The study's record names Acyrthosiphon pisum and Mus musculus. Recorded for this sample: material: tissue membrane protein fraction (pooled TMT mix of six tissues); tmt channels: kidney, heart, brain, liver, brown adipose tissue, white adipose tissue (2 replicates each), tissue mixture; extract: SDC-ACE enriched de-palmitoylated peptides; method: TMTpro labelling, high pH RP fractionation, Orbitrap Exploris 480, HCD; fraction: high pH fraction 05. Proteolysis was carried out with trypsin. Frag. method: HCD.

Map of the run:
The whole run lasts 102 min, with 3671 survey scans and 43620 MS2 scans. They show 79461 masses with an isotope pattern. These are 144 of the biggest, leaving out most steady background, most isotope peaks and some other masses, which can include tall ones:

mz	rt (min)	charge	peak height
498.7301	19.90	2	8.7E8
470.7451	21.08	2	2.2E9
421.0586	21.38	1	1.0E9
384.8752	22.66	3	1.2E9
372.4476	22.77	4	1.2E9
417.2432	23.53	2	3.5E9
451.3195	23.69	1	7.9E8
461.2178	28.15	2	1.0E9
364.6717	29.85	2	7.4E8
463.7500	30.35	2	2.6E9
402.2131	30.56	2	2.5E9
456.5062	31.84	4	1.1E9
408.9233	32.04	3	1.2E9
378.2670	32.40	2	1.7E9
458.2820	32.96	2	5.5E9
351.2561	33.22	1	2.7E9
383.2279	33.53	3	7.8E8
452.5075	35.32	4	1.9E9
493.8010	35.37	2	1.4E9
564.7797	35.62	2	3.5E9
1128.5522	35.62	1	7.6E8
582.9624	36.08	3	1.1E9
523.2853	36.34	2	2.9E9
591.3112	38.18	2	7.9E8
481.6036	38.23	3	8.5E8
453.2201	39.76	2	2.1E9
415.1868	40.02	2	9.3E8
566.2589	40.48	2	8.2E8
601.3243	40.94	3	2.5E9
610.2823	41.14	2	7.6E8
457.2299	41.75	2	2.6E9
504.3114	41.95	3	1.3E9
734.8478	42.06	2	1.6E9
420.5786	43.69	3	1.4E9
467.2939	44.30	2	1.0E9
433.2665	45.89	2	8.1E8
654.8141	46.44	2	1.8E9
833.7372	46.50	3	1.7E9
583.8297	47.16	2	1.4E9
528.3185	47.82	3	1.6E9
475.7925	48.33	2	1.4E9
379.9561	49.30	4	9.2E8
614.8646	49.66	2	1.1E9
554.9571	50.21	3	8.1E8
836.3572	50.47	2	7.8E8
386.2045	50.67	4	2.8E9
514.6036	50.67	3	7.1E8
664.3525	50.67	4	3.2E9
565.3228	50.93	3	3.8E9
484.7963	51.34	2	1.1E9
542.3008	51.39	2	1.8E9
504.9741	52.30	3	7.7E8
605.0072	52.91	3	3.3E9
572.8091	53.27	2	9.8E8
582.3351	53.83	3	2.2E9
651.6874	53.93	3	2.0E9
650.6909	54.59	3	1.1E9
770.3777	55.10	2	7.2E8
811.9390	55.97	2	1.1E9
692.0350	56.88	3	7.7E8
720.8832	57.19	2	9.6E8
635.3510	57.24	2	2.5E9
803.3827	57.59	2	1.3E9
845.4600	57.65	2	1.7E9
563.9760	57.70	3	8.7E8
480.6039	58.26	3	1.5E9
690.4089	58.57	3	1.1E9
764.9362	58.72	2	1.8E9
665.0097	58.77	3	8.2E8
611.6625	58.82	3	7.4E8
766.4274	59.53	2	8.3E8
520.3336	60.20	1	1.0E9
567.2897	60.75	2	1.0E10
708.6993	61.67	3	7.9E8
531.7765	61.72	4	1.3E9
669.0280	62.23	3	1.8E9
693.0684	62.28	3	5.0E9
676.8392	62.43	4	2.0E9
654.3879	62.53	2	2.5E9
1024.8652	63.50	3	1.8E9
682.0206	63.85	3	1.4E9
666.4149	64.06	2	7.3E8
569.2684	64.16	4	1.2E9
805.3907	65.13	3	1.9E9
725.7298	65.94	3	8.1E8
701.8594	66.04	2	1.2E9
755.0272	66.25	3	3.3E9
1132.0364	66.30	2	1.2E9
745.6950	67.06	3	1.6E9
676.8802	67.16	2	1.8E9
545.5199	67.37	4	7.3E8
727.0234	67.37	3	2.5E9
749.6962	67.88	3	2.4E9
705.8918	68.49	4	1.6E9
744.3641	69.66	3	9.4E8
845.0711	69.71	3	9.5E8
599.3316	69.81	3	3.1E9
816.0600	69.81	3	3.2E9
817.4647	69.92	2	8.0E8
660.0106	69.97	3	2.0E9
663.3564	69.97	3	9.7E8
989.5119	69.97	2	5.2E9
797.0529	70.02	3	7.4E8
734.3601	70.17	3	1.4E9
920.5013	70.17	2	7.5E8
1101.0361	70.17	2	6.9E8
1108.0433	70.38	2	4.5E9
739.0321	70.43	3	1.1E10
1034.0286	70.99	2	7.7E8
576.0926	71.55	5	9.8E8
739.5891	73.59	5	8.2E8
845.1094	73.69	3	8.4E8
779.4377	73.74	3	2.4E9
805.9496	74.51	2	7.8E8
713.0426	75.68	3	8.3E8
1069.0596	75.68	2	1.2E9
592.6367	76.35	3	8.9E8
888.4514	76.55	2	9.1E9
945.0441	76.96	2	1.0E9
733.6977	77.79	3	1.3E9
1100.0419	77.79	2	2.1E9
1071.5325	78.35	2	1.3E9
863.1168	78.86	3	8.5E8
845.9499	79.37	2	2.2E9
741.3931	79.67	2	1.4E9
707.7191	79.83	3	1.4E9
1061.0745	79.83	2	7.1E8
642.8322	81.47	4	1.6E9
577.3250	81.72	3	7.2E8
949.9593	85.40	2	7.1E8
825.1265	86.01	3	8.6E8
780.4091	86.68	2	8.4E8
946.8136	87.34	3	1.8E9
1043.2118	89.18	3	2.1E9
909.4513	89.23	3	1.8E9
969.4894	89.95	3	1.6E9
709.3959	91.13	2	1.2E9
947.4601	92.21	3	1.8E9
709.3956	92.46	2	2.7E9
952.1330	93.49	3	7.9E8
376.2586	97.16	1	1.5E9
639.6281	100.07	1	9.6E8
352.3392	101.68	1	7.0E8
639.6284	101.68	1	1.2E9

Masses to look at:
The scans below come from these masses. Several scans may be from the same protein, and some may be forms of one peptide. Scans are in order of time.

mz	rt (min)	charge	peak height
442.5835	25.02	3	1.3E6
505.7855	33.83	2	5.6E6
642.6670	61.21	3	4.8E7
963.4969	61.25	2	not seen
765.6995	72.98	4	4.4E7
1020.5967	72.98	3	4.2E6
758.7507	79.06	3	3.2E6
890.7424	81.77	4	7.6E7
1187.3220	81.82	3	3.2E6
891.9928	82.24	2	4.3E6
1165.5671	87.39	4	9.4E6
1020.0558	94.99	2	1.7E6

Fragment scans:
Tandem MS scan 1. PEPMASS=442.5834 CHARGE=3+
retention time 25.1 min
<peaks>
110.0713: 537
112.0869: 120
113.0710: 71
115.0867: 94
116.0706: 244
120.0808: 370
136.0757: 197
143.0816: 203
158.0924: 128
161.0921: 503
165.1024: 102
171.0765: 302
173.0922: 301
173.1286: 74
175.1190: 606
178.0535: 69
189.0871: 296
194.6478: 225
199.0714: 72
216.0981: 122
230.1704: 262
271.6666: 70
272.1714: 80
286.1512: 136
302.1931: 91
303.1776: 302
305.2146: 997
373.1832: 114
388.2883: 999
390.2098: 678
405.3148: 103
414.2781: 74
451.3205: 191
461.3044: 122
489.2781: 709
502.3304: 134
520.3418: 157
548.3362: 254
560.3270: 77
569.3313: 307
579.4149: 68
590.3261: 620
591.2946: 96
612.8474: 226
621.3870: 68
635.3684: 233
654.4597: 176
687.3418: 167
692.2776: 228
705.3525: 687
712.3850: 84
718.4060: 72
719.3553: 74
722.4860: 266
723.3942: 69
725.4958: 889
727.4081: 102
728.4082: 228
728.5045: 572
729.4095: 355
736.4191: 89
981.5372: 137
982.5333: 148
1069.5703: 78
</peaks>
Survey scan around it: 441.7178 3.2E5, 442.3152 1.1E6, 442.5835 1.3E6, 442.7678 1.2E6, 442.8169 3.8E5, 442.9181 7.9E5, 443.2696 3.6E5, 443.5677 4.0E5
Peptide: TSK[+304.2071]DTVSQR (secure, 99%)
Assigned peaks:
<peaks>
110.0713: 537 n/a
112.0869: 120 imm(R-NH3)
113.0710: 71 n/a
115.0867: 94 n/a
116.0706: 244 n/a
120.0808: 370 n/a
136.0757: 197 n/a
143.0816: 203 n/a
158.0924: 128 y1-NH3
161.0921: 503 a2
165.1024: 102 n/a
171.0765: 302 b2-H2O
173.0922: 301 n/a
173.1286: 74 n/a
175.1190: 606 y1
178.0535: 69 n/a
189.0871: 296 b2
194.6478: 225 n/a
199.0714: 72 n/a
216.0981: 122 n/a
230.1704: 262 n/a
271.6666: 70 n/a
272.1714: 80 n/a
286.1512: 136 y2-NH3
302.1931: 91 b3-H2O 2+
303.1776: 302 y2
305.2146: 997 intact tag
373.1832: 114 y3-NH3
388.2883: 999 n/a
390.2098: 678 y3
405.3148: 103 n/a
414.2781: 74 n/a
451.3205: 191 n/a
461.3044: 122 n/a
489.2781: 709 y4
502.3304: 134 n/a
520.3418: 157 n/a
548.3362: 254 n/a
560.3270: 77 y7-H2O 2+
569.3313: 307 y7 2+
579.4149: 68 n/a
590.3261: 620 y5
591.2946: 96 n/a
612.8474: 226 y8 2+
621.3870: 68 b3
635.3684: 233 int. SK[+304.2071]D
654.4597: 176 n/a
687.3418: 167 y6-H2O
692.2776: 228 n/a
705.3525: 687 y6
712.3850: 84 n/a
718.4060: 72 b4-H2O
719.3553: 74 n/a
722.4860: 266 n/a
723.3942: 69 n/a
725.4958: 889 n/a
727.4081: 102 n/a
728.4082: 228 n/a
728.5045: 572 n/a
729.4095: 355 n/a
736.4191: 89 b4
981.5372: 137 n/a
982.5333: 148 n/a
1069.5703: 78 n/a
</peaks>

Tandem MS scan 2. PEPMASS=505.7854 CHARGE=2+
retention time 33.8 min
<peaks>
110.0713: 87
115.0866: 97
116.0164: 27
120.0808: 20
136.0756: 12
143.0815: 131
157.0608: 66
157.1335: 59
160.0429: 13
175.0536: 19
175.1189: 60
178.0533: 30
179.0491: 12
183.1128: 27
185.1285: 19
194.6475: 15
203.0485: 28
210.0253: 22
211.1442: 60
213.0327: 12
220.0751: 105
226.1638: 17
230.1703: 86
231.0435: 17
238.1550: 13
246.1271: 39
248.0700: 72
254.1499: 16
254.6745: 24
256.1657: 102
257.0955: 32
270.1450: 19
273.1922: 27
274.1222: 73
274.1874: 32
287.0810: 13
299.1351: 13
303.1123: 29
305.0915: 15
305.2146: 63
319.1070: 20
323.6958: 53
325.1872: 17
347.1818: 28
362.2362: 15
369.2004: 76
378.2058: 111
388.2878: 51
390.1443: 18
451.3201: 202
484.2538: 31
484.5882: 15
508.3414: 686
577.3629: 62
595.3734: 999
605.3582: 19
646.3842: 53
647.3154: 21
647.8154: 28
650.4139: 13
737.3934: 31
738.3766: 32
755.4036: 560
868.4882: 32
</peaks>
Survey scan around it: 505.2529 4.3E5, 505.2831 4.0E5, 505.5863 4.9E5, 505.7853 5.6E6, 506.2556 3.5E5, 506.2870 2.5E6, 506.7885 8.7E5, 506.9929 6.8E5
Peptide: AAIC[+57.0215]SGK[+304.2071] (secure, 98%)
Assigned peaks:
<peaks>
110.0713: 87 n/a
115.0866: 97 a2
116.0164: 27 n/a
120.0808: 20 n/a
136.0756: 12 n/a
143.0815: 131 b2
157.0608: 66 n/a
157.1335: 59 int. AI-CO
160.0429: 13 n/a
175.0536: 19 n/a
175.1189: 60 n/a
178.0533: 30 n/a
179.0491: 12 n/a
183.1128: 27 n/a
185.1285: 19 int. AI
194.6475: 15 n/a
203.0485: 28 n/a
210.0253: 22 n/a
211.1442: 60 n/a
213.0327: 12 n/a
220.0751: 105 int. C[+57.0215]S-CO
226.1638: 17 n/a
230.1703: 86 n/a
231.0435: 17 n/a
238.1550: 13 b3-H2O
246.1271: 39 int. IC[+57.0215]-CO
248.0700: 72 int. C[+57.0215]S
254.1499: 16 n/a
254.6745: 24 n/a
256.1657: 102 b3
257.0955: 32 n/a
270.1450: 19 n/a
273.1922: 27 n/a
274.1222: 73 int. IC[+57.0215]
274.1874: 32 n/a
287.0810: 13 int. C[+57.0215]SG-H2O
299.1351: 13 n/a
303.1123: 29 n/a
305.0915: 15 int. C[+57.0215]SG
305.2146: 63 intact tag
319.1070: 20 n/a
323.6958: 53 n/a
325.1872: 17 n/a
347.1818: 28 n/a
362.2362: 15 n/a
369.2004: 76 y4-H2O 2+
378.2058: 111 y4 2+
388.2878: 51 n/a
390.1443: 18 n/a
451.3201: 202 y1
484.2538: 31 n/a
484.5882: 15 n/a
508.3414: 686 y2
577.3629: 62 y3-H2O
595.3734: 999 y3
605.3582: 19 n/a
646.3842: 53 n/a
647.3154: 21 n/a
647.8154: 28 n/a
650.4139: 13 n/a
737.3934: 31 y4-H2O
738.3766: 32 y4-NH3
755.4036: 560 y4
868.4882: 32 y5
</peaks>

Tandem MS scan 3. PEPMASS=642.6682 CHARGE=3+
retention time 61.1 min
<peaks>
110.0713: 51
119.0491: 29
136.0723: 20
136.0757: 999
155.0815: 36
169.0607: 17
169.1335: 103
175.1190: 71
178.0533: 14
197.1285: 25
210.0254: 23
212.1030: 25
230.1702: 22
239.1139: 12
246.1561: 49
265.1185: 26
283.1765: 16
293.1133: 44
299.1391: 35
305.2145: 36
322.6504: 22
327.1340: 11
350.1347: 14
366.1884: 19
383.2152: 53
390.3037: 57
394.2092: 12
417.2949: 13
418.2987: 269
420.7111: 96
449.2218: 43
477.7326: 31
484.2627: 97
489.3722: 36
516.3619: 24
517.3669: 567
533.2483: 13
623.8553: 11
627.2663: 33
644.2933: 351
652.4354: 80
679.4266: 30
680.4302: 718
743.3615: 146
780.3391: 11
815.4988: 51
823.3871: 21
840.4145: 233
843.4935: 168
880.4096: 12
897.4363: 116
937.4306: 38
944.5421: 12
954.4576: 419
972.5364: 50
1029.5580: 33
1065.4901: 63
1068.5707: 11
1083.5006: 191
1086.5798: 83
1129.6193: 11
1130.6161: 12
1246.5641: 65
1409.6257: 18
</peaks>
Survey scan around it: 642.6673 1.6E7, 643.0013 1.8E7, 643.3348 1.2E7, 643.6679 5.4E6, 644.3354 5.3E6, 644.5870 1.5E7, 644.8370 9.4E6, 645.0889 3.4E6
Peptide: [+304.2071]-LVYYEGGPVC[+57.0215]THAR (secure, 99%)
Assigned peaks:
<peaks>
110.0713: 51 imm(H)
119.0491: 29 n/a
136.0723: 20 n/a
136.0757: 999 imm(Y)
155.0815: 36 int. GP
169.0607: 17 n/a
169.1335: 103 int. PV-CO
175.1190: 71 y1
178.0533: 14 n/a
197.1285: 25 int. PV
210.0254: 23 n/a
212.1030: 25 int. GGP
230.1702: 22 n/a
239.1139: 12 int. TH
246.1561: 49 y2
265.1185: 26 int. YE-CO
283.1765: 16 n/a
293.1133: 44 int. YE
299.1391: 35 int. YY-CO
305.2145: 36 intact tag
322.6504: 22 y5 2+
327.1340: 11 int. YY
350.1347: 14 int. YEG
366.1884: 19 y3-NH3
383.2152: 53 y3
390.3037: 57 a1
394.2092: 12 n/a
417.2949: 13 n/a
418.2987: 269 b1
420.7111: 96 y7 2+
449.2218: 43 y8 2+
477.7326: 31 y9 2+
484.2627: 97 y4
489.3722: 36 a2
516.3619: 24 n/a
517.3669: 567 b2
533.2483: 13 y10-H2O 2+
623.8553: 11 n/a
627.2663: 33 y5-NH3
644.2933: 351 y5
652.4354: 80 a3
679.4266: 30 n/a
680.4302: 718 b3
743.3615: 146 y6
780.3391: 11 n/a
815.4988: 51 a4
823.3871: 21 y7-NH3
840.4145: 233 y7
843.4935: 168 b4
880.4096: 12 y8-NH3
897.4363: 116 y8
937.4306: 38 y9-NH3
944.5421: 12 a5
954.4576: 419 y9
972.5364: 50 b5
1029.5580: 33 b6
1065.4901: 63 y10-H2O
1068.5707: 11 b7-H2O
1083.5006: 191 y10
1086.5798: 83 b7
1129.6193: 11 n/a
1130.6161: 12 n/a
1246.5641: 65 y11
1409.6257: 18 y12
</peaks>

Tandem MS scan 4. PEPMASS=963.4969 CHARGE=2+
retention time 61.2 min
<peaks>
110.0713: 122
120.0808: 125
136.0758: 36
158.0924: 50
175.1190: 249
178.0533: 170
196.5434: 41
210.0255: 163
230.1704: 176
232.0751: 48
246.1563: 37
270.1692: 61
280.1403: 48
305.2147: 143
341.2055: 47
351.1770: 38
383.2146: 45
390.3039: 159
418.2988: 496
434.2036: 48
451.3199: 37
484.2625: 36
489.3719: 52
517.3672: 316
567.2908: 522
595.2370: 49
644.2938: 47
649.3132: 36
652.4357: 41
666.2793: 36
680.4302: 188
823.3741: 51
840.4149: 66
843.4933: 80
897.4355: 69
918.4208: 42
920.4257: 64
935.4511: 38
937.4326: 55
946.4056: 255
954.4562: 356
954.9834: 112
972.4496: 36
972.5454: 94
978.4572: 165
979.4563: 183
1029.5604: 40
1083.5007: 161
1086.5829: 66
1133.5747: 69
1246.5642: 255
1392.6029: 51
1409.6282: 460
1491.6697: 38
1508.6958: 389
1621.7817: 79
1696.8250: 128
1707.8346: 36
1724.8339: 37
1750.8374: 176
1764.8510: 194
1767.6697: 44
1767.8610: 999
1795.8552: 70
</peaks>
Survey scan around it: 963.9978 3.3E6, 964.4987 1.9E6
The same neutral mass as scan 3, at another charge and at about the same time. Shared peaks include scan 3's y4, y5, y7, y8, y9, y10, y11 and y12.
Peptide: [+304.2071]-LVYYEGGPVC[+57.0215]THAR (secure, 99%)
Assigned peaks:
<peaks>
110.0713: 122 imm(H)
120.0808: 125 n/a
136.0758: 36 imm(Y)
158.0924: 50 y1-NH3
175.1190: 249 y1
178.0533: 170 n/a
196.5434: 41 n/a
210.0255: 163 n/a
230.1704: 176 n/a
232.0751: 48 n/a
246.1563: 37 y2
270.1692: 61 n/a
280.1403: 48 n/a
305.2147: 143 intact tag
341.2055: 47 n/a
351.1770: 38 n/a
383.2146: 45 y3
390.3039: 159 a1
418.2988: 496 b1
434.2036: 48 n/a
451.3199: 37 n/a
484.2625: 36 y4
489.3719: 52 a2
517.3672: 316 b2
567.2908: 522 n/a
595.2370: 49 n/a
644.2938: 47 y5
649.3132: 36 n/a
652.4357: 41 a3
666.2793: 36 n/a
680.4302: 188 b3
823.3741: 51 n/a
840.4149: 66 y7
843.4933: 80 b4
897.4355: 69 y8
918.4208: 42 n/a
920.4257: 64 n/a
935.4511: 38 n/a
937.4326: 55 y9-NH3
946.4056: 255 n/a
954.4562: 356 y9
954.9834: 112 precursor-NH3 2+
972.4496: 36 n/a
972.5454: 94 b5
978.4572: 165 n/a
979.4563: 183 n/a
1029.5604: 40 b6
1083.5007: 161 y10
1086.5829: 66 b7
1133.5747: 69 n/a
1246.5642: 255 y11
1392.6029: 51 y12-NH3
1409.6282: 460 y12
1491.6697: 38 y13-NH3
1508.6958: 389 y13
1621.7817: 79 n/a
1696.8250: 128 n/a
1707.8346: 36 n/a
1724.8339: 37 n/a
1750.8374: 176 n/a
1764.8510: 194 n/a
1767.6697: 44 n/a
1767.8610: 999 n/a
1795.8552: 70 n/a
</peaks>

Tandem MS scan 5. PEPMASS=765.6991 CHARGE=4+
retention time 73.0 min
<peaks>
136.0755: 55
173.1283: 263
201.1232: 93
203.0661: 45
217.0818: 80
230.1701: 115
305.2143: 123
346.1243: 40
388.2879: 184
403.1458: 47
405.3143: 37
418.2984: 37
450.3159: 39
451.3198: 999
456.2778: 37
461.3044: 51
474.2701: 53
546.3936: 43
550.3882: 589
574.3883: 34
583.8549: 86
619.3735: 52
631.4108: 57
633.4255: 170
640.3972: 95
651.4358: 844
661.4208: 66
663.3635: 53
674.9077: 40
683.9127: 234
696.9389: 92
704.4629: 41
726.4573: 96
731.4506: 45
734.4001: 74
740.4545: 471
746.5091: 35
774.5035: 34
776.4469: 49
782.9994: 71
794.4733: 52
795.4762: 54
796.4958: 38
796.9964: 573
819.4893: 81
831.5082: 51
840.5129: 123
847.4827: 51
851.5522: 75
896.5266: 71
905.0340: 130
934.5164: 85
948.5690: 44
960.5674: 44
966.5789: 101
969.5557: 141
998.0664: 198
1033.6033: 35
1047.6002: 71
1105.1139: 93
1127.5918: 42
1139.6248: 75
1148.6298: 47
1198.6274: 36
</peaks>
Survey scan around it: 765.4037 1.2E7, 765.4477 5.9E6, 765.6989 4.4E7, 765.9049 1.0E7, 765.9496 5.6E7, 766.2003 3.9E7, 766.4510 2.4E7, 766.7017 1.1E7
Peptide: SIK[+304.2071]ADDK[+304.2071]LISEEGVDSLTVK[+304.2071] (secure, 99%)
Assigned peaks:
<peaks>
136.0755: 55 n/a
173.1283: 263 a2
201.1232: 93 b2
203.0661: 45 int. DS
217.0818: 80 int. SE
230.1701: 115 n/a
305.2143: 123 intact tag
346.1243: 40 int. SEE
388.2879: 184 n/a
403.1458: 47 int. SEEG
405.3143: 37 n/a
418.2984: 37 n/a
450.3159: 39 n/a
451.3198: 999 y1
456.2778: 37 b7 3+
461.3044: 51 n/a
474.2701: 53 n/a
546.3936: 43 int. IK[+304.2071]
550.3882: 589 y2
574.3883: 34 n/a
583.8549: 86 n/a
619.3735: 52 int. K[+304.2071]AD
631.4108: 57 n/a
633.4255: 170 b3
640.3972: 95 n/a
651.4358: 844 y3
661.4208: 66 int. DK[+304.2071]L
663.3635: 53 int. DDK[+304.2071]
674.9077: 40 b7-H2O 2+
683.9127: 234 b7 2+
696.9389: 92 n/a
704.4629: 41 b4
726.4573: 96 n/a
731.4506: 45 b8-H2O 2+
734.4001: 74 y11 2+
740.4545: 471 b8 2+
746.5091: 35 y4-H2O
774.5035: 34 int. DK[+304.2071]LI
776.4469: 49 int. DDK[+304.2071]L
782.9994: 71 n/a
794.4733: 52 n/a
795.4762: 54 n/a
796.4958: 38 n/a
796.9964: 573 b9 2+
819.4893: 81 b5
831.5082: 51 b10-H2O 2+
840.5129: 123 b10 2+
847.4827: 51 y13 2+
851.5522: 75 y5
896.5266: 71 b11-NH3 2+
905.0340: 130 b11 2+
934.5164: 85 b6
948.5690: 44 y6-H2O
960.5674: 44 n/a
966.5789: 101 y6
969.5557: 141 b12 2+
998.0664: 198 b13 2+
1033.6033: 35 n/a
1047.6002: 71 b14 2+
1105.1139: 93 b15 2+
1127.5918: 42 n/a
1139.6248: 75 b16-H2O 2+
1148.6298: 47 b16 2+
1198.6274: 36 n/a
</peaks>

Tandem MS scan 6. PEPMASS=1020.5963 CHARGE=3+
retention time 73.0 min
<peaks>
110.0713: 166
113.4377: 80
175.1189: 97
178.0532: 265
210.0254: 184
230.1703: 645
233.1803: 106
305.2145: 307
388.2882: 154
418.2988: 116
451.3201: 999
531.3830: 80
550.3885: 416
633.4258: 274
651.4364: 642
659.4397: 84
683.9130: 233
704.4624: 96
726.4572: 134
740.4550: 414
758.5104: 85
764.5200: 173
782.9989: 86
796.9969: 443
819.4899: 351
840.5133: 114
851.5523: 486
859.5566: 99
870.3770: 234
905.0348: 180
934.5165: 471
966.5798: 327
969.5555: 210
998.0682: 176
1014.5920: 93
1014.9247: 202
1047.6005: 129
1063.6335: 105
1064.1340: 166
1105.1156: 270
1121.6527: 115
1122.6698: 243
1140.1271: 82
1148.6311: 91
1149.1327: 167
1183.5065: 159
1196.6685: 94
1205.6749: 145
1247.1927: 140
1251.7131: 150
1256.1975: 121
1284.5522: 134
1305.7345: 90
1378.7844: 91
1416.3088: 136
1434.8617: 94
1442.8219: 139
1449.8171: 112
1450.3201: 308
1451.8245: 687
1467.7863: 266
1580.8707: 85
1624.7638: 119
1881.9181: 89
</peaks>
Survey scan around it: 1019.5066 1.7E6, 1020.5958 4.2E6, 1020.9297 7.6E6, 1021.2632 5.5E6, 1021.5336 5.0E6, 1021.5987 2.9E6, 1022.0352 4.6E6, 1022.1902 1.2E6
The same neutral mass as scan 5, at another charge and at about the same time. The peaks in common include that scan's b14 2+, b15 2+, b16 2+, y1, y2, y3, y5 and y6.
Peptide: SIK[+304.2071]ADDK[+304.2071]LISEEGVDSLTVK[+304.2071] (secure, 99%)
Assigned peaks:
<peaks>
110.0713: 166 n/a
113.4377: 80 n/a
175.1189: 97 n/a
178.0532: 265 n/a
210.0254: 184 n/a
230.1703: 645 n/a
233.1803: 106 n/a
305.2145: 307 intact tag
388.2882: 154 n/a
418.2988: 116 n/a
451.3201: 999 y1
531.3830: 80 n/a
550.3885: 416 y2
633.4258: 274 b3
651.4364: 642 y3
659.4397: 84 n/a
683.9130: 233 b7 2+
704.4624: 96 b4
726.4572: 134 n/a
740.4550: 414 b8 2+
758.5104: 85 n/a
764.5200: 173 y4
782.9989: 86 n/a
796.9969: 443 b9 2+
819.4899: 351 b5
840.5133: 114 b10 2+
851.5523: 486 y5
859.5566: 99 n/a
870.3770: 234 n/a
905.0348: 180 b11 2+
934.5165: 471 b6
966.5798: 327 y6
969.5555: 210 b12 2+
998.0682: 176 b13 2+
1014.5920: 93 precursor-H2O 3+
1014.9247: 202 precursor-NH3 3+
1047.6005: 129 b14 2+
1063.6335: 105 y14 2+
1064.1340: 166 y14 2+ isotope
1105.1156: 270 b15 2+
1121.6527: 115 n/a
1122.6698: 243 y8
1140.1271: 82 b16-NH3 2+
1148.6311: 91 b16 2+
1149.1327: 167 b16 2+ isotope
1183.5065: 159 n/a
1196.6685: 94 b17-NH3 2+
1205.6749: 145 y17-NH3 2+
1247.1927: 140 b18-NH3 2+
1251.7131: 150 y9
1256.1975: 121 n/a
1284.5522: 134 n/a
1305.7345: 90 n/a
1378.7844: 91 n/a
1416.3088: 136 n/a
1434.8617: 94 n/a
1442.8219: 139 n/a
1449.8171: 112 n/a
1450.3201: 308 n/a
1451.8245: 687 n/a
1467.7863: 266 y11
1580.8707: 85 y12
1624.7638: 119 n/a
1881.9181: 89 n/a
</peaks>

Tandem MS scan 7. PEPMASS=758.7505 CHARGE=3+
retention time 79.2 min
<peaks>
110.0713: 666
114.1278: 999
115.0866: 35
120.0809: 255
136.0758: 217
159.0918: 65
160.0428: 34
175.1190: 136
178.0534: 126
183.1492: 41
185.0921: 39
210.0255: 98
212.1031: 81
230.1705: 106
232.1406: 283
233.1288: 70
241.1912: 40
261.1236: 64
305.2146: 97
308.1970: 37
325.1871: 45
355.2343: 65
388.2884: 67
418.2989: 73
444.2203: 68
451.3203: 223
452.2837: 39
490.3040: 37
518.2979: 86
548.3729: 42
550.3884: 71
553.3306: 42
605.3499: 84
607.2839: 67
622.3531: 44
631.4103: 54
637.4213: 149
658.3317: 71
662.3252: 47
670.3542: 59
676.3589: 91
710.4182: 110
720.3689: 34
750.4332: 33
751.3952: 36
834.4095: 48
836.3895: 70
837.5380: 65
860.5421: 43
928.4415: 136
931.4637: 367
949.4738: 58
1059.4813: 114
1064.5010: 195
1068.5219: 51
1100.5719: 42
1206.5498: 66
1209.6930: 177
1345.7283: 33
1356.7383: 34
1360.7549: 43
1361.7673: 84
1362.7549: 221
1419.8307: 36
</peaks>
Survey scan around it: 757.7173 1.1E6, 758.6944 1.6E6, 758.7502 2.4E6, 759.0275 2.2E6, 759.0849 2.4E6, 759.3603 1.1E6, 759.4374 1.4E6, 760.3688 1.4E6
Peptide: [+304.2071]-DAGQC[+57.0215]IDPYITVSVK[+304.2071] (secure, 99%)
Assigned peaks:
<peaks>
110.0713: 666 n/a
114.1278: 999 n/a
115.0866: 35 n/a
120.0809: 255 n/a
136.0758: 217 imm(Y)
159.0918: 65 n/a
160.0428: 34 n/a
175.1190: 136 n/a
178.0534: 126 n/a
183.1492: 41 n/a
185.0921: 39 n/a
210.0255: 98 n/a
212.1031: 81 n/a
230.1705: 106 n/a
232.1406: 283 n/a
233.1288: 70 n/a
241.1912: 40 n/a
261.1236: 64 n/a
305.2146: 97 intact tag
308.1970: 37 n/a
325.1871: 45 n/a
355.2343: 65 n/a
388.2884: 67 n/a
418.2989: 73 n/a
444.2203: 68 n/a
451.3203: 223 y1
452.2837: 39 n/a
490.3040: 37 n/a
518.2979: 86 n/a
548.3729: 42 n/a
550.3884: 71 y2
553.3306: 42 n/a
605.3499: 84 n/a
607.2839: 67 n/a
622.3531: 44 n/a
631.4103: 54 n/a
637.4213: 149 y3
658.3317: 71 n/a
662.3252: 47 n/a
670.3542: 59 n/a
676.3589: 91 b4
710.4182: 110 n/a
720.3689: 34 n/a
750.4332: 33 n/a
751.3952: 36 n/a
834.4095: 48 n/a
836.3895: 70 b5
837.5380: 65 y5
860.5421: 43 n/a
928.4415: 136 n/a
931.4637: 367 b6-H2O
949.4738: 58 b6
1059.4813: 114 n/a
1064.5010: 195 b7
1068.5219: 51 n/a
1100.5719: 42 n/a
1206.5498: 66 n/a
1209.6930: 177 n/a
1345.7283: 33 n/a
1356.7383: 34 n/a
1360.7549: 43 n/a
1361.7673: 84 n/a
1362.7549: 221 n/a
1419.8307: 36 n/a
</peaks>

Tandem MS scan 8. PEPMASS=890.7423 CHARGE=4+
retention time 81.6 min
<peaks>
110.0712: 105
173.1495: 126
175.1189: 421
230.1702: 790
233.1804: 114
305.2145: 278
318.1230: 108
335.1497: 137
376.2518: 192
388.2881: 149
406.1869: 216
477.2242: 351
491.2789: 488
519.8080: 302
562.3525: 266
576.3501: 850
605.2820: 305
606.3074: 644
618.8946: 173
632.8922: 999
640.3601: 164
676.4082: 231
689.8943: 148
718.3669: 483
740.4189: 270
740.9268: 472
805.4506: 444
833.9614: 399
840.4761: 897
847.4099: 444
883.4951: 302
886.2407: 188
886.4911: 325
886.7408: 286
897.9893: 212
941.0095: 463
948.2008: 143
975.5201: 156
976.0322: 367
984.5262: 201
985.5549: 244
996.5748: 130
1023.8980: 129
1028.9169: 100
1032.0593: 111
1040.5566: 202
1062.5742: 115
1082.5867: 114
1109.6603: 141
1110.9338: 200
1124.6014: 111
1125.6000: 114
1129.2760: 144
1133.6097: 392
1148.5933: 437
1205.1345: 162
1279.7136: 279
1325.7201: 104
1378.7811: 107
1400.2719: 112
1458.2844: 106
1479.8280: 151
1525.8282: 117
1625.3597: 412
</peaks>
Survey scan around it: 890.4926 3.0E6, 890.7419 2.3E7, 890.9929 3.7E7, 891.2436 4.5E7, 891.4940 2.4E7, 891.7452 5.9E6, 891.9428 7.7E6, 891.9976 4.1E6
Peptide: [+304.2071]-ADDK[+304.2071]LISEEGVDSLTVK[+304.2071]ELQAAC[+57.0215]R (secure, 99%)
Assigned peaks:
<peaks>
110.0712: 105 n/a
173.1495: 126 n/a
175.1189: 421 y1
230.1702: 790 n/a
233.1804: 114 n/a
305.2145: 278 intact tag
318.1230: 108 y2-NH3
335.1497: 137 y2
376.2518: 192 b1
388.2881: 149 n/a
406.1869: 216 y3
477.2242: 351 y4
491.2789: 488 b2
519.8080: 302 b4 2+
562.3525: 266 int. K[+304.2071]E
576.3501: 850 b5 2+
605.2820: 305 y5
606.3074: 644 b3
618.8946: 173 n/a
632.8922: 999 b6 2+
640.3601: 164 y8 2+
676.4082: 231 b7 2+
689.8943: 148 y9 2+
718.3669: 483 y6
740.4189: 270 y10 2+
740.9268: 472 b8 2+
805.4506: 444 b9 2+
833.9614: 399 b10 2+
840.4761: 897 y12 2+
847.4099: 444 y7
883.4951: 302 b11 2+
886.2407: 188 precursor-H2O 4+
886.4911: 325 precursor-NH3 4+
886.7408: 286 precursor-NH3 4+ isotope
897.9893: 212 y13 2+
941.0095: 463 b12 2+
948.2008: 143 b18 3+
975.5201: 156 b13-H2O 2+
976.0322: 367 y15 2+
984.5262: 201 b13 2+
985.5549: 244 y21 3+
996.5748: 130 n/a
1023.8980: 129 y22 3+
1028.9169: 100 n/a
1032.0593: 111 b14-H2O 2+
1040.5566: 202 y16 2+
1062.5742: 115 n/a
1082.5867: 114 b15-H2O 2+
1109.6603: 141 n/a
1110.9338: 200 n/a
1124.6014: 111 n/a
1125.6000: 114 n/a
1129.2760: 144 b23 3+
1133.6097: 392 n/a
1148.5933: 437 y18 2+
1205.1345: 162 y19 2+
1279.7136: 279 y8
1325.7201: 104 n/a
1378.7811: 107 y9
1400.2719: 112 n/a
1458.2844: 106 n/a
1479.8280: 151 y10
1525.8282: 117 n/a
1625.3597: 412 n/a
</peaks>

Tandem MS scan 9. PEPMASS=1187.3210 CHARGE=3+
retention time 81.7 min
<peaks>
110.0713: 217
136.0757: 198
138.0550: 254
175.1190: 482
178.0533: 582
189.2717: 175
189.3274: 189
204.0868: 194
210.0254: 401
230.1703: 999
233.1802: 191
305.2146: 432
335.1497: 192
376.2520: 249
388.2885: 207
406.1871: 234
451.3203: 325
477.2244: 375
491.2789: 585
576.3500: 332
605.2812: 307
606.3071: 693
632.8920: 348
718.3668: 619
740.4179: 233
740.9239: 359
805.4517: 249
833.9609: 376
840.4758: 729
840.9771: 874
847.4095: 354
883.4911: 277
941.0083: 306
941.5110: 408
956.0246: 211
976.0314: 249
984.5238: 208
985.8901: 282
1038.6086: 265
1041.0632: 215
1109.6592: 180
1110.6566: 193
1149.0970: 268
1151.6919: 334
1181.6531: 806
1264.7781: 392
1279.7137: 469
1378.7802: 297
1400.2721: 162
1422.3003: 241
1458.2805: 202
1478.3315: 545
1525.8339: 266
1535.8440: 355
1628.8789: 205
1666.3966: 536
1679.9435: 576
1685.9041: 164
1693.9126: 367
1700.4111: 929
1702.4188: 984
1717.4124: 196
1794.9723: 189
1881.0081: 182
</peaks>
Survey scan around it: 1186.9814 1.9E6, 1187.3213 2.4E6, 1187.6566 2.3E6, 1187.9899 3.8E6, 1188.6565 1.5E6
The same neutral mass as scan 8, at another charge and at about the same time. Recurring here: that scan's y5, y6, y7, y8, y9, y10 2+, y12 2+ and y15 2+.
Peptide: [+304.2071]-ADDK[+304.2071]LISEEGVDSLTVK[+304.2071]ELQAAC[+57.0215]R (secure, 99%)
Assigned peaks:
<peaks>
110.0713: 217 n/a
136.0757: 198 n/a
138.0550: 254 n/a
175.1190: 482 y1
178.0533: 582 n/a
189.2717: 175 n/a
189.3274: 189 n/a
204.0868: 194 n/a
210.0254: 401 n/a
230.1703: 999 n/a
233.1802: 191 n/a
305.2146: 432 intact tag
335.1497: 192 y2
376.2520: 249 b1
388.2885: 207 n/a
406.1871: 234 y3
451.3203: 325 n/a
477.2244: 375 y4
491.2789: 585 b2
576.3500: 332 b5 2+
605.2812: 307 y5
606.3071: 693 b3
632.8920: 348 b6 2+
718.3668: 619 y6
740.4179: 233 y10 2+
740.9239: 359 b8 2+
805.4517: 249 b9 2+
833.9609: 376 b10 2+
840.4758: 729 y12 2+
840.9771: 874 y12 2+ isotope
847.4095: 354 y7
883.4911: 277 b11 2+
941.0083: 306 b12 2+
941.5110: 408 b12 2+ isotope
956.0246: 211 n/a
976.0314: 249 y15 2+
984.5238: 208 b13 2+
985.8901: 282 n/a
1038.6086: 265 b4
1041.0632: 215 b14 2+
1109.6592: 180 n/a
1110.6566: 193 n/a
1149.0970: 268 n/a
1151.6919: 334 b5
1181.6531: 806 precursor-NH3 3+
1264.7781: 392 b6
1279.7137: 469 y8
1378.7802: 297 y9
1400.2721: 162 n/a
1422.3003: 241 n/a
1458.2805: 202 n/a
1478.3315: 545 b19 2+
1525.8339: 266 n/a
1535.8440: 355 n/a
1628.8789: 205 n/a
1666.3966: 536 n/a
1679.9435: 576 y12
1685.9041: 164 n/a
1693.9126: 367 n/a
1700.4111: 929 n/a
1702.4188: 984 n/a
1717.4124: 196 n/a
1794.9723: 189 y13
1881.0081: 182 b12
</peaks>

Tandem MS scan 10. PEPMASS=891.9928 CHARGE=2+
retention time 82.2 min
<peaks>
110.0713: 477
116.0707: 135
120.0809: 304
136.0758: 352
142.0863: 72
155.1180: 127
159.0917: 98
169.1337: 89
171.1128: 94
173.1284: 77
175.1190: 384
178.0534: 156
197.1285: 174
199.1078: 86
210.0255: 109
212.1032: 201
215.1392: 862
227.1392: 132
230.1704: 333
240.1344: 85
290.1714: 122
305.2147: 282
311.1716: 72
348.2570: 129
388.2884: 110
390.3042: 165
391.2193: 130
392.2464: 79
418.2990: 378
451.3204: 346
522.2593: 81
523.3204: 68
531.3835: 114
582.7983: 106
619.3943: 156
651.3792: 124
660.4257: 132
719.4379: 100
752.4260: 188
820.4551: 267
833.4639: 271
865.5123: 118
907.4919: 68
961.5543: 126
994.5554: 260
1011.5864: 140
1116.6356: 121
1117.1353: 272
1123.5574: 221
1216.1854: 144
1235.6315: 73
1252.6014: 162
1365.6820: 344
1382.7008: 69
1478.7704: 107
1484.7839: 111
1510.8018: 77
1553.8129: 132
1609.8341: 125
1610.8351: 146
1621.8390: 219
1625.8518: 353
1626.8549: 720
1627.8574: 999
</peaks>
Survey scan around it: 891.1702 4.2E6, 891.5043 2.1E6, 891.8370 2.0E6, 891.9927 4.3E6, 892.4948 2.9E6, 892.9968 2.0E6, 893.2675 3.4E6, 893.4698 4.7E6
Peptide: [+304.2071]-IIESC[+57.0215]QEAFILR (secure, 98%)
Assigned peaks:
<peaks>
110.0713: 477 n/a
116.0707: 135 n/a
120.0809: 304 imm(F)
136.0758: 352 n/a
142.0863: 72 n/a
155.1180: 127 n/a
159.0917: 98 n/a
169.1337: 89 n/a
171.1128: 94 n/a
173.1284: 77 n/a
175.1190: 384 y1
178.0534: 156 n/a
197.1285: 174 n/a
199.1078: 86 n/a
210.0255: 109 n/a
212.1032: 201 n/a
215.1392: 862 n/a
227.1392: 132 n/a
230.1704: 333 n/a
240.1344: 85 n/a
290.1714: 122 n/a
305.2147: 282 intact tag
311.1716: 72 n/a
348.2570: 129 n/a
388.2884: 110 n/a
390.3042: 165 a1
391.2193: 130 n/a
392.2464: 79 n/a
418.2990: 378 b1
451.3204: 346 n/a
522.2593: 81 n/a
523.3204: 68 n/a
531.3835: 114 b2
582.7983: 106 n/a
619.3943: 156 y5
651.3792: 124 n/a
660.4257: 132 b3
719.4379: 100 n/a
752.4260: 188 n/a
820.4551: 267 n/a
833.4639: 271 n/a
865.5123: 118 n/a
907.4919: 68 b5
961.5543: 126 n/a
994.5554: 260 n/a
1011.5864: 140 n/a
1116.6356: 121 n/a
1117.1353: 272 n/a
1123.5574: 221 y9
1216.1854: 144 n/a
1235.6315: 73 b8
1252.6014: 162 y10
1365.6820: 344 y11
1382.7008: 69 b9
1478.7704: 107 n/a
1484.7839: 111 n/a
1510.8018: 77 n/a
1553.8129: 132 n/a
1609.8341: 125 n/a
1610.8351: 146 n/a
1621.8390: 219 n/a
1625.8518: 353 n/a
1626.8549: 720 n/a
1627.8574: 999 n/a
</peaks>

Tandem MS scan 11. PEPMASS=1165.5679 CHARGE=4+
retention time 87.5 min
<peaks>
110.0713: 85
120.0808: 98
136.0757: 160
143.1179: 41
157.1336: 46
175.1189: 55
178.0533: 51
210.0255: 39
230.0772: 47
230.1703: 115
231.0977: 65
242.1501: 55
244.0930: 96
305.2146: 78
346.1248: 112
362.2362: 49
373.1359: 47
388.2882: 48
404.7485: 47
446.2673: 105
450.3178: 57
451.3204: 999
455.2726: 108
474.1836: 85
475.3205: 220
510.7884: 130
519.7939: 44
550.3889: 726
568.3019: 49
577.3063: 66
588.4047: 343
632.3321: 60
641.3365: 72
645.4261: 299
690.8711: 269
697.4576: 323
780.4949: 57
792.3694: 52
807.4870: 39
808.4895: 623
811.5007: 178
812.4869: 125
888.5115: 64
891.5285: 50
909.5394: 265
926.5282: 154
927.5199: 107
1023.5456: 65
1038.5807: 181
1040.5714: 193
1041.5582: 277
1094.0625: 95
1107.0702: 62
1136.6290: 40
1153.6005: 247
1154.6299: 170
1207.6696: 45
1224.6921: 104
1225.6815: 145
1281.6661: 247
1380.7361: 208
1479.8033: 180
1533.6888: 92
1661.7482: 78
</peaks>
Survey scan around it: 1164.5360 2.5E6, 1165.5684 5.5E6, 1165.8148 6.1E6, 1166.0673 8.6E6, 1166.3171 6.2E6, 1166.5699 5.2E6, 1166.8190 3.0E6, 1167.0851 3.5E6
Peptide: [+304.2071]-GILGYTEDQVVSC[+57.0215]DFN[+0.9840]SNSHSSTFDAGAGIALNDNFVK[+304.2071] (uncertain, 40%); else [+304.2071]-GILGYTEDQVVSC[+57.0215]DFNSN[+0.9840]SHSSTFDAGAGIALNDNFVK[+304.2071] (uncertain, 40%)
The fragments leave the site open.
Assigned peaks for the leading candidate:
<peaks>
110.0713: 85 imm(H)
120.0808: 98 imm(F)
136.0757: 160 imm(Y)
143.1179: 41 n/a
157.1336: 46 n/a
175.1189: 55 n/a
178.0533: 51 n/a
210.0255: 39 n/a
230.0772: 47 int. ND
230.1703: 115 n/a
231.0977: 65 int. TE
242.1501: 55 int. AGI
244.0930: 96 int. DQ
305.2146: 78 intact tag
346.1248: 112 int. TED
362.2362: 49 b1
373.1359: 47 int. EDQ
388.2882: 48 n/a
404.7485: 47 n/a
446.2673: 105 n/a
450.3178: 57 n/a
451.3204: 999 y1
455.2726: 108 n/a
474.1836: 85 int. TEDQ
475.3205: 220 b2
510.7884: 130 n/a
519.7939: 44 n/a
550.3889: 726 y2
568.3019: 49 n/a
577.3063: 66 n/a
588.4047: 343 b3
632.3321: 60 n/a
641.3365: 72 n/a
645.4261: 299 b4
690.8711: 269 n/a
697.4576: 323 y3
780.4949: 57 a5
792.3694: 52 n/a
807.4870: 39 n/a
808.4895: 623 b5
811.5007: 178 y4
812.4869: 125 n/a
888.5115: 64 n/a
891.5285: 50 b6-H2O
909.5394: 265 b6
926.5282: 154 y5
927.5199: 107 n/a
1023.5456: 65 y6-NH3
1038.5807: 181 b7
1040.5714: 193 y6
1041.5582: 277 n/a
1094.0625: 95 n/a
1107.0702: 62 n/a
1136.6290: 40 y7-NH3
1153.6005: 247 b8
1154.6299: 170 n/a
1207.6696: 45 y8-NH3
1224.6921: 104 y8
1225.6815: 145 n/a
1281.6661: 247 b9
1380.7361: 208 b10
1479.8033: 180 b11
1533.6888: 92 b25 2+
1661.7482: 78 b29 2+
</peaks>

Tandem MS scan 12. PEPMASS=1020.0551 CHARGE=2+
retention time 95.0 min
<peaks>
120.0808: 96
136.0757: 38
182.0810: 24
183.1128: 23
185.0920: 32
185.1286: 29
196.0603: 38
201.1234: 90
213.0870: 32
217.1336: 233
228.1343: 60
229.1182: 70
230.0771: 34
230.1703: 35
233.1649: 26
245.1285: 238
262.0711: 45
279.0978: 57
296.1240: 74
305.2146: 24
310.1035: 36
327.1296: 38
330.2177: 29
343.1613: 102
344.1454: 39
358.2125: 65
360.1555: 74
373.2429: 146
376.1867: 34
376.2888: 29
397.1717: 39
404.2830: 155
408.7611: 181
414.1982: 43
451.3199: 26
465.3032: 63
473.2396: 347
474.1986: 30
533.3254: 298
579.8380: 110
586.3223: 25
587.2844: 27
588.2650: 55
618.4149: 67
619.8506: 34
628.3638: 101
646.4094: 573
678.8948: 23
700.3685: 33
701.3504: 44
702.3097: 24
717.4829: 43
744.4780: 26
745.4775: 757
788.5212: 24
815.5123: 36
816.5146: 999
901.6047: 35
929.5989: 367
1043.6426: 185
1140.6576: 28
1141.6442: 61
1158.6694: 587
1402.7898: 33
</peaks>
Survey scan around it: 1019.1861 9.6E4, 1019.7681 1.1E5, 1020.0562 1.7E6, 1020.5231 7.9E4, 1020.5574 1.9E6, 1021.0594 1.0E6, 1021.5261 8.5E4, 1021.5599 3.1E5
Peptide: [+304.2071]-VEIVAINDPFIDLNY (secure, 99%)
Assigned peaks:
<peaks>
120.0808: 96 imm(F)
136.0757: 38 imm(Y)
182.0810: 24 y1
183.1128: 23 n/a
185.0920: 32 int. DP-CO
185.1286: 29 int. AI
196.0603: 38 n/a
201.1234: 90 int. ID-CO
213.0870: 32 int. DP
217.1336: 233 int. PF-CO
228.1343: 60 int. IN
229.1182: 70 int. ID
230.0771: 34 int. ND
230.1703: 35 n/a
233.1649: 26 n/a
245.1285: 238 int. PF
262.0711: 45 n/a
279.0978: 57 y2-NH3
296.1240: 74 y2
305.2146: 24 intact tag
310.1035: 36 n/a
327.1296: 38 int. NDP
330.2177: 29 n/a
343.1613: 102 int. IND
344.1454: 39 n/a
358.2125: 65 int. PFI
360.1555: 74 int. DPF
373.2429: 146 n/a
376.1867: 34 int. FID
376.2888: 29 a1
397.1717: 39 n/a
404.2830: 155 b1
408.7611: 181 n/a
414.1982: 43 int. AIND
451.3199: 26 n/a
465.3032: 63 n/a
473.2396: 347 int. DPFI
474.1986: 30 int. NDPF
533.3254: 298 b2
579.8380: 110 n/a
586.3223: 25 int. PFIDL
587.2844: 27 n/a
588.2650: 55 n/a
618.4149: 67 a3
619.8506: 34 n/a
628.3638: 101 n/a
646.4094: 573 b3
678.8948: 23 n/a
700.3685: 33 int. PFIDLN
701.3504: 44 n/a
702.3097: 24 n/a
717.4829: 43 a4
744.4780: 26 n/a
745.4775: 757 b4
788.5212: 24 a5
815.5123: 36 n/a
816.5146: 999 b5
901.6047: 35 a6
929.5989: 367 b6
1043.6426: 185 b7
1140.6576: 28 b8-H2O
1141.6442: 61 b8-NH3
1158.6694: 587 b8
1402.7898: 33 b10
</peaks>

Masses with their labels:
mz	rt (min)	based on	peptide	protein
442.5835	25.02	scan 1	TSK[+304.2071]DTVSQR	Ap2a2
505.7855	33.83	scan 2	AAIC[+57.0215]SGK[+304.2071]	Gapdh
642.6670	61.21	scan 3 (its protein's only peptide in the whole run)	[+304.2071]-LVYYEGGPVC[+57.0215]THAR	Ryr1 (rests on one peptide)
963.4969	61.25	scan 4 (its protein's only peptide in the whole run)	[+304.2071]-LVYYEGGPVC[+57.0215]THAR	Ryr1 (rests on one peptide)
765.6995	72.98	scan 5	SIK[+304.2071]ADDK[+304.2071]LISEEGVDSLTVK[+304.2071]	Letm1
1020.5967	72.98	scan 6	SIK[+304.2071]ADDK[+304.2071]LISEEGVDSLTVK[+304.2071]	Letm1
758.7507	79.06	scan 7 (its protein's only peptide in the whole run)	[+304.2071]-DAGQC[+57.0215]IDPYITVSVK[+304.2071]	Aida (rests on one peptide)
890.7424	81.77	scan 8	[+304.2071]-ADDK[+304.2071]LISEEGVDSLTVK[+304.2071]ELQAAC[+57.0215]R	Letm1
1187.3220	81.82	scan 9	[+304.2071]-ADDK[+304.2071]LISEEGVDSLTVK[+304.2071]ELQAAC[+57.0215]R	Letm1
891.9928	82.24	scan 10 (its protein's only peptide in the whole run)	[+304.2071]-IIESC[+57.0215]QEAFILR	Ercc4 (rests on one peptide)
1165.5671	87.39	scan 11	[+304.2071]-GILGYTEDQVVSC[+57.0215]DFN[+0.9840]SNSHSSTFDAGAGIALNDNFVK[+304.2071] (site uncertain)	Gapdh
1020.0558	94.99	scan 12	[+304.2071]-VEIVAINDPFIDLNY	Gapdh

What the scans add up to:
- Scans 2, 11 and 12: 3 peptides of Glyceraldehyde-3-phosphate dehydrogenase (Gapdh, P16858). These scans cover residues 19-40 and 270-307 of its 333 residues.
- Scans 5, 6, 8 and 9: 2 peptides of Mitochondrial proton/calcium exchanger protein (Letm1, Q9Z2I0). These scans cover residues 353-379 of its 738 residues.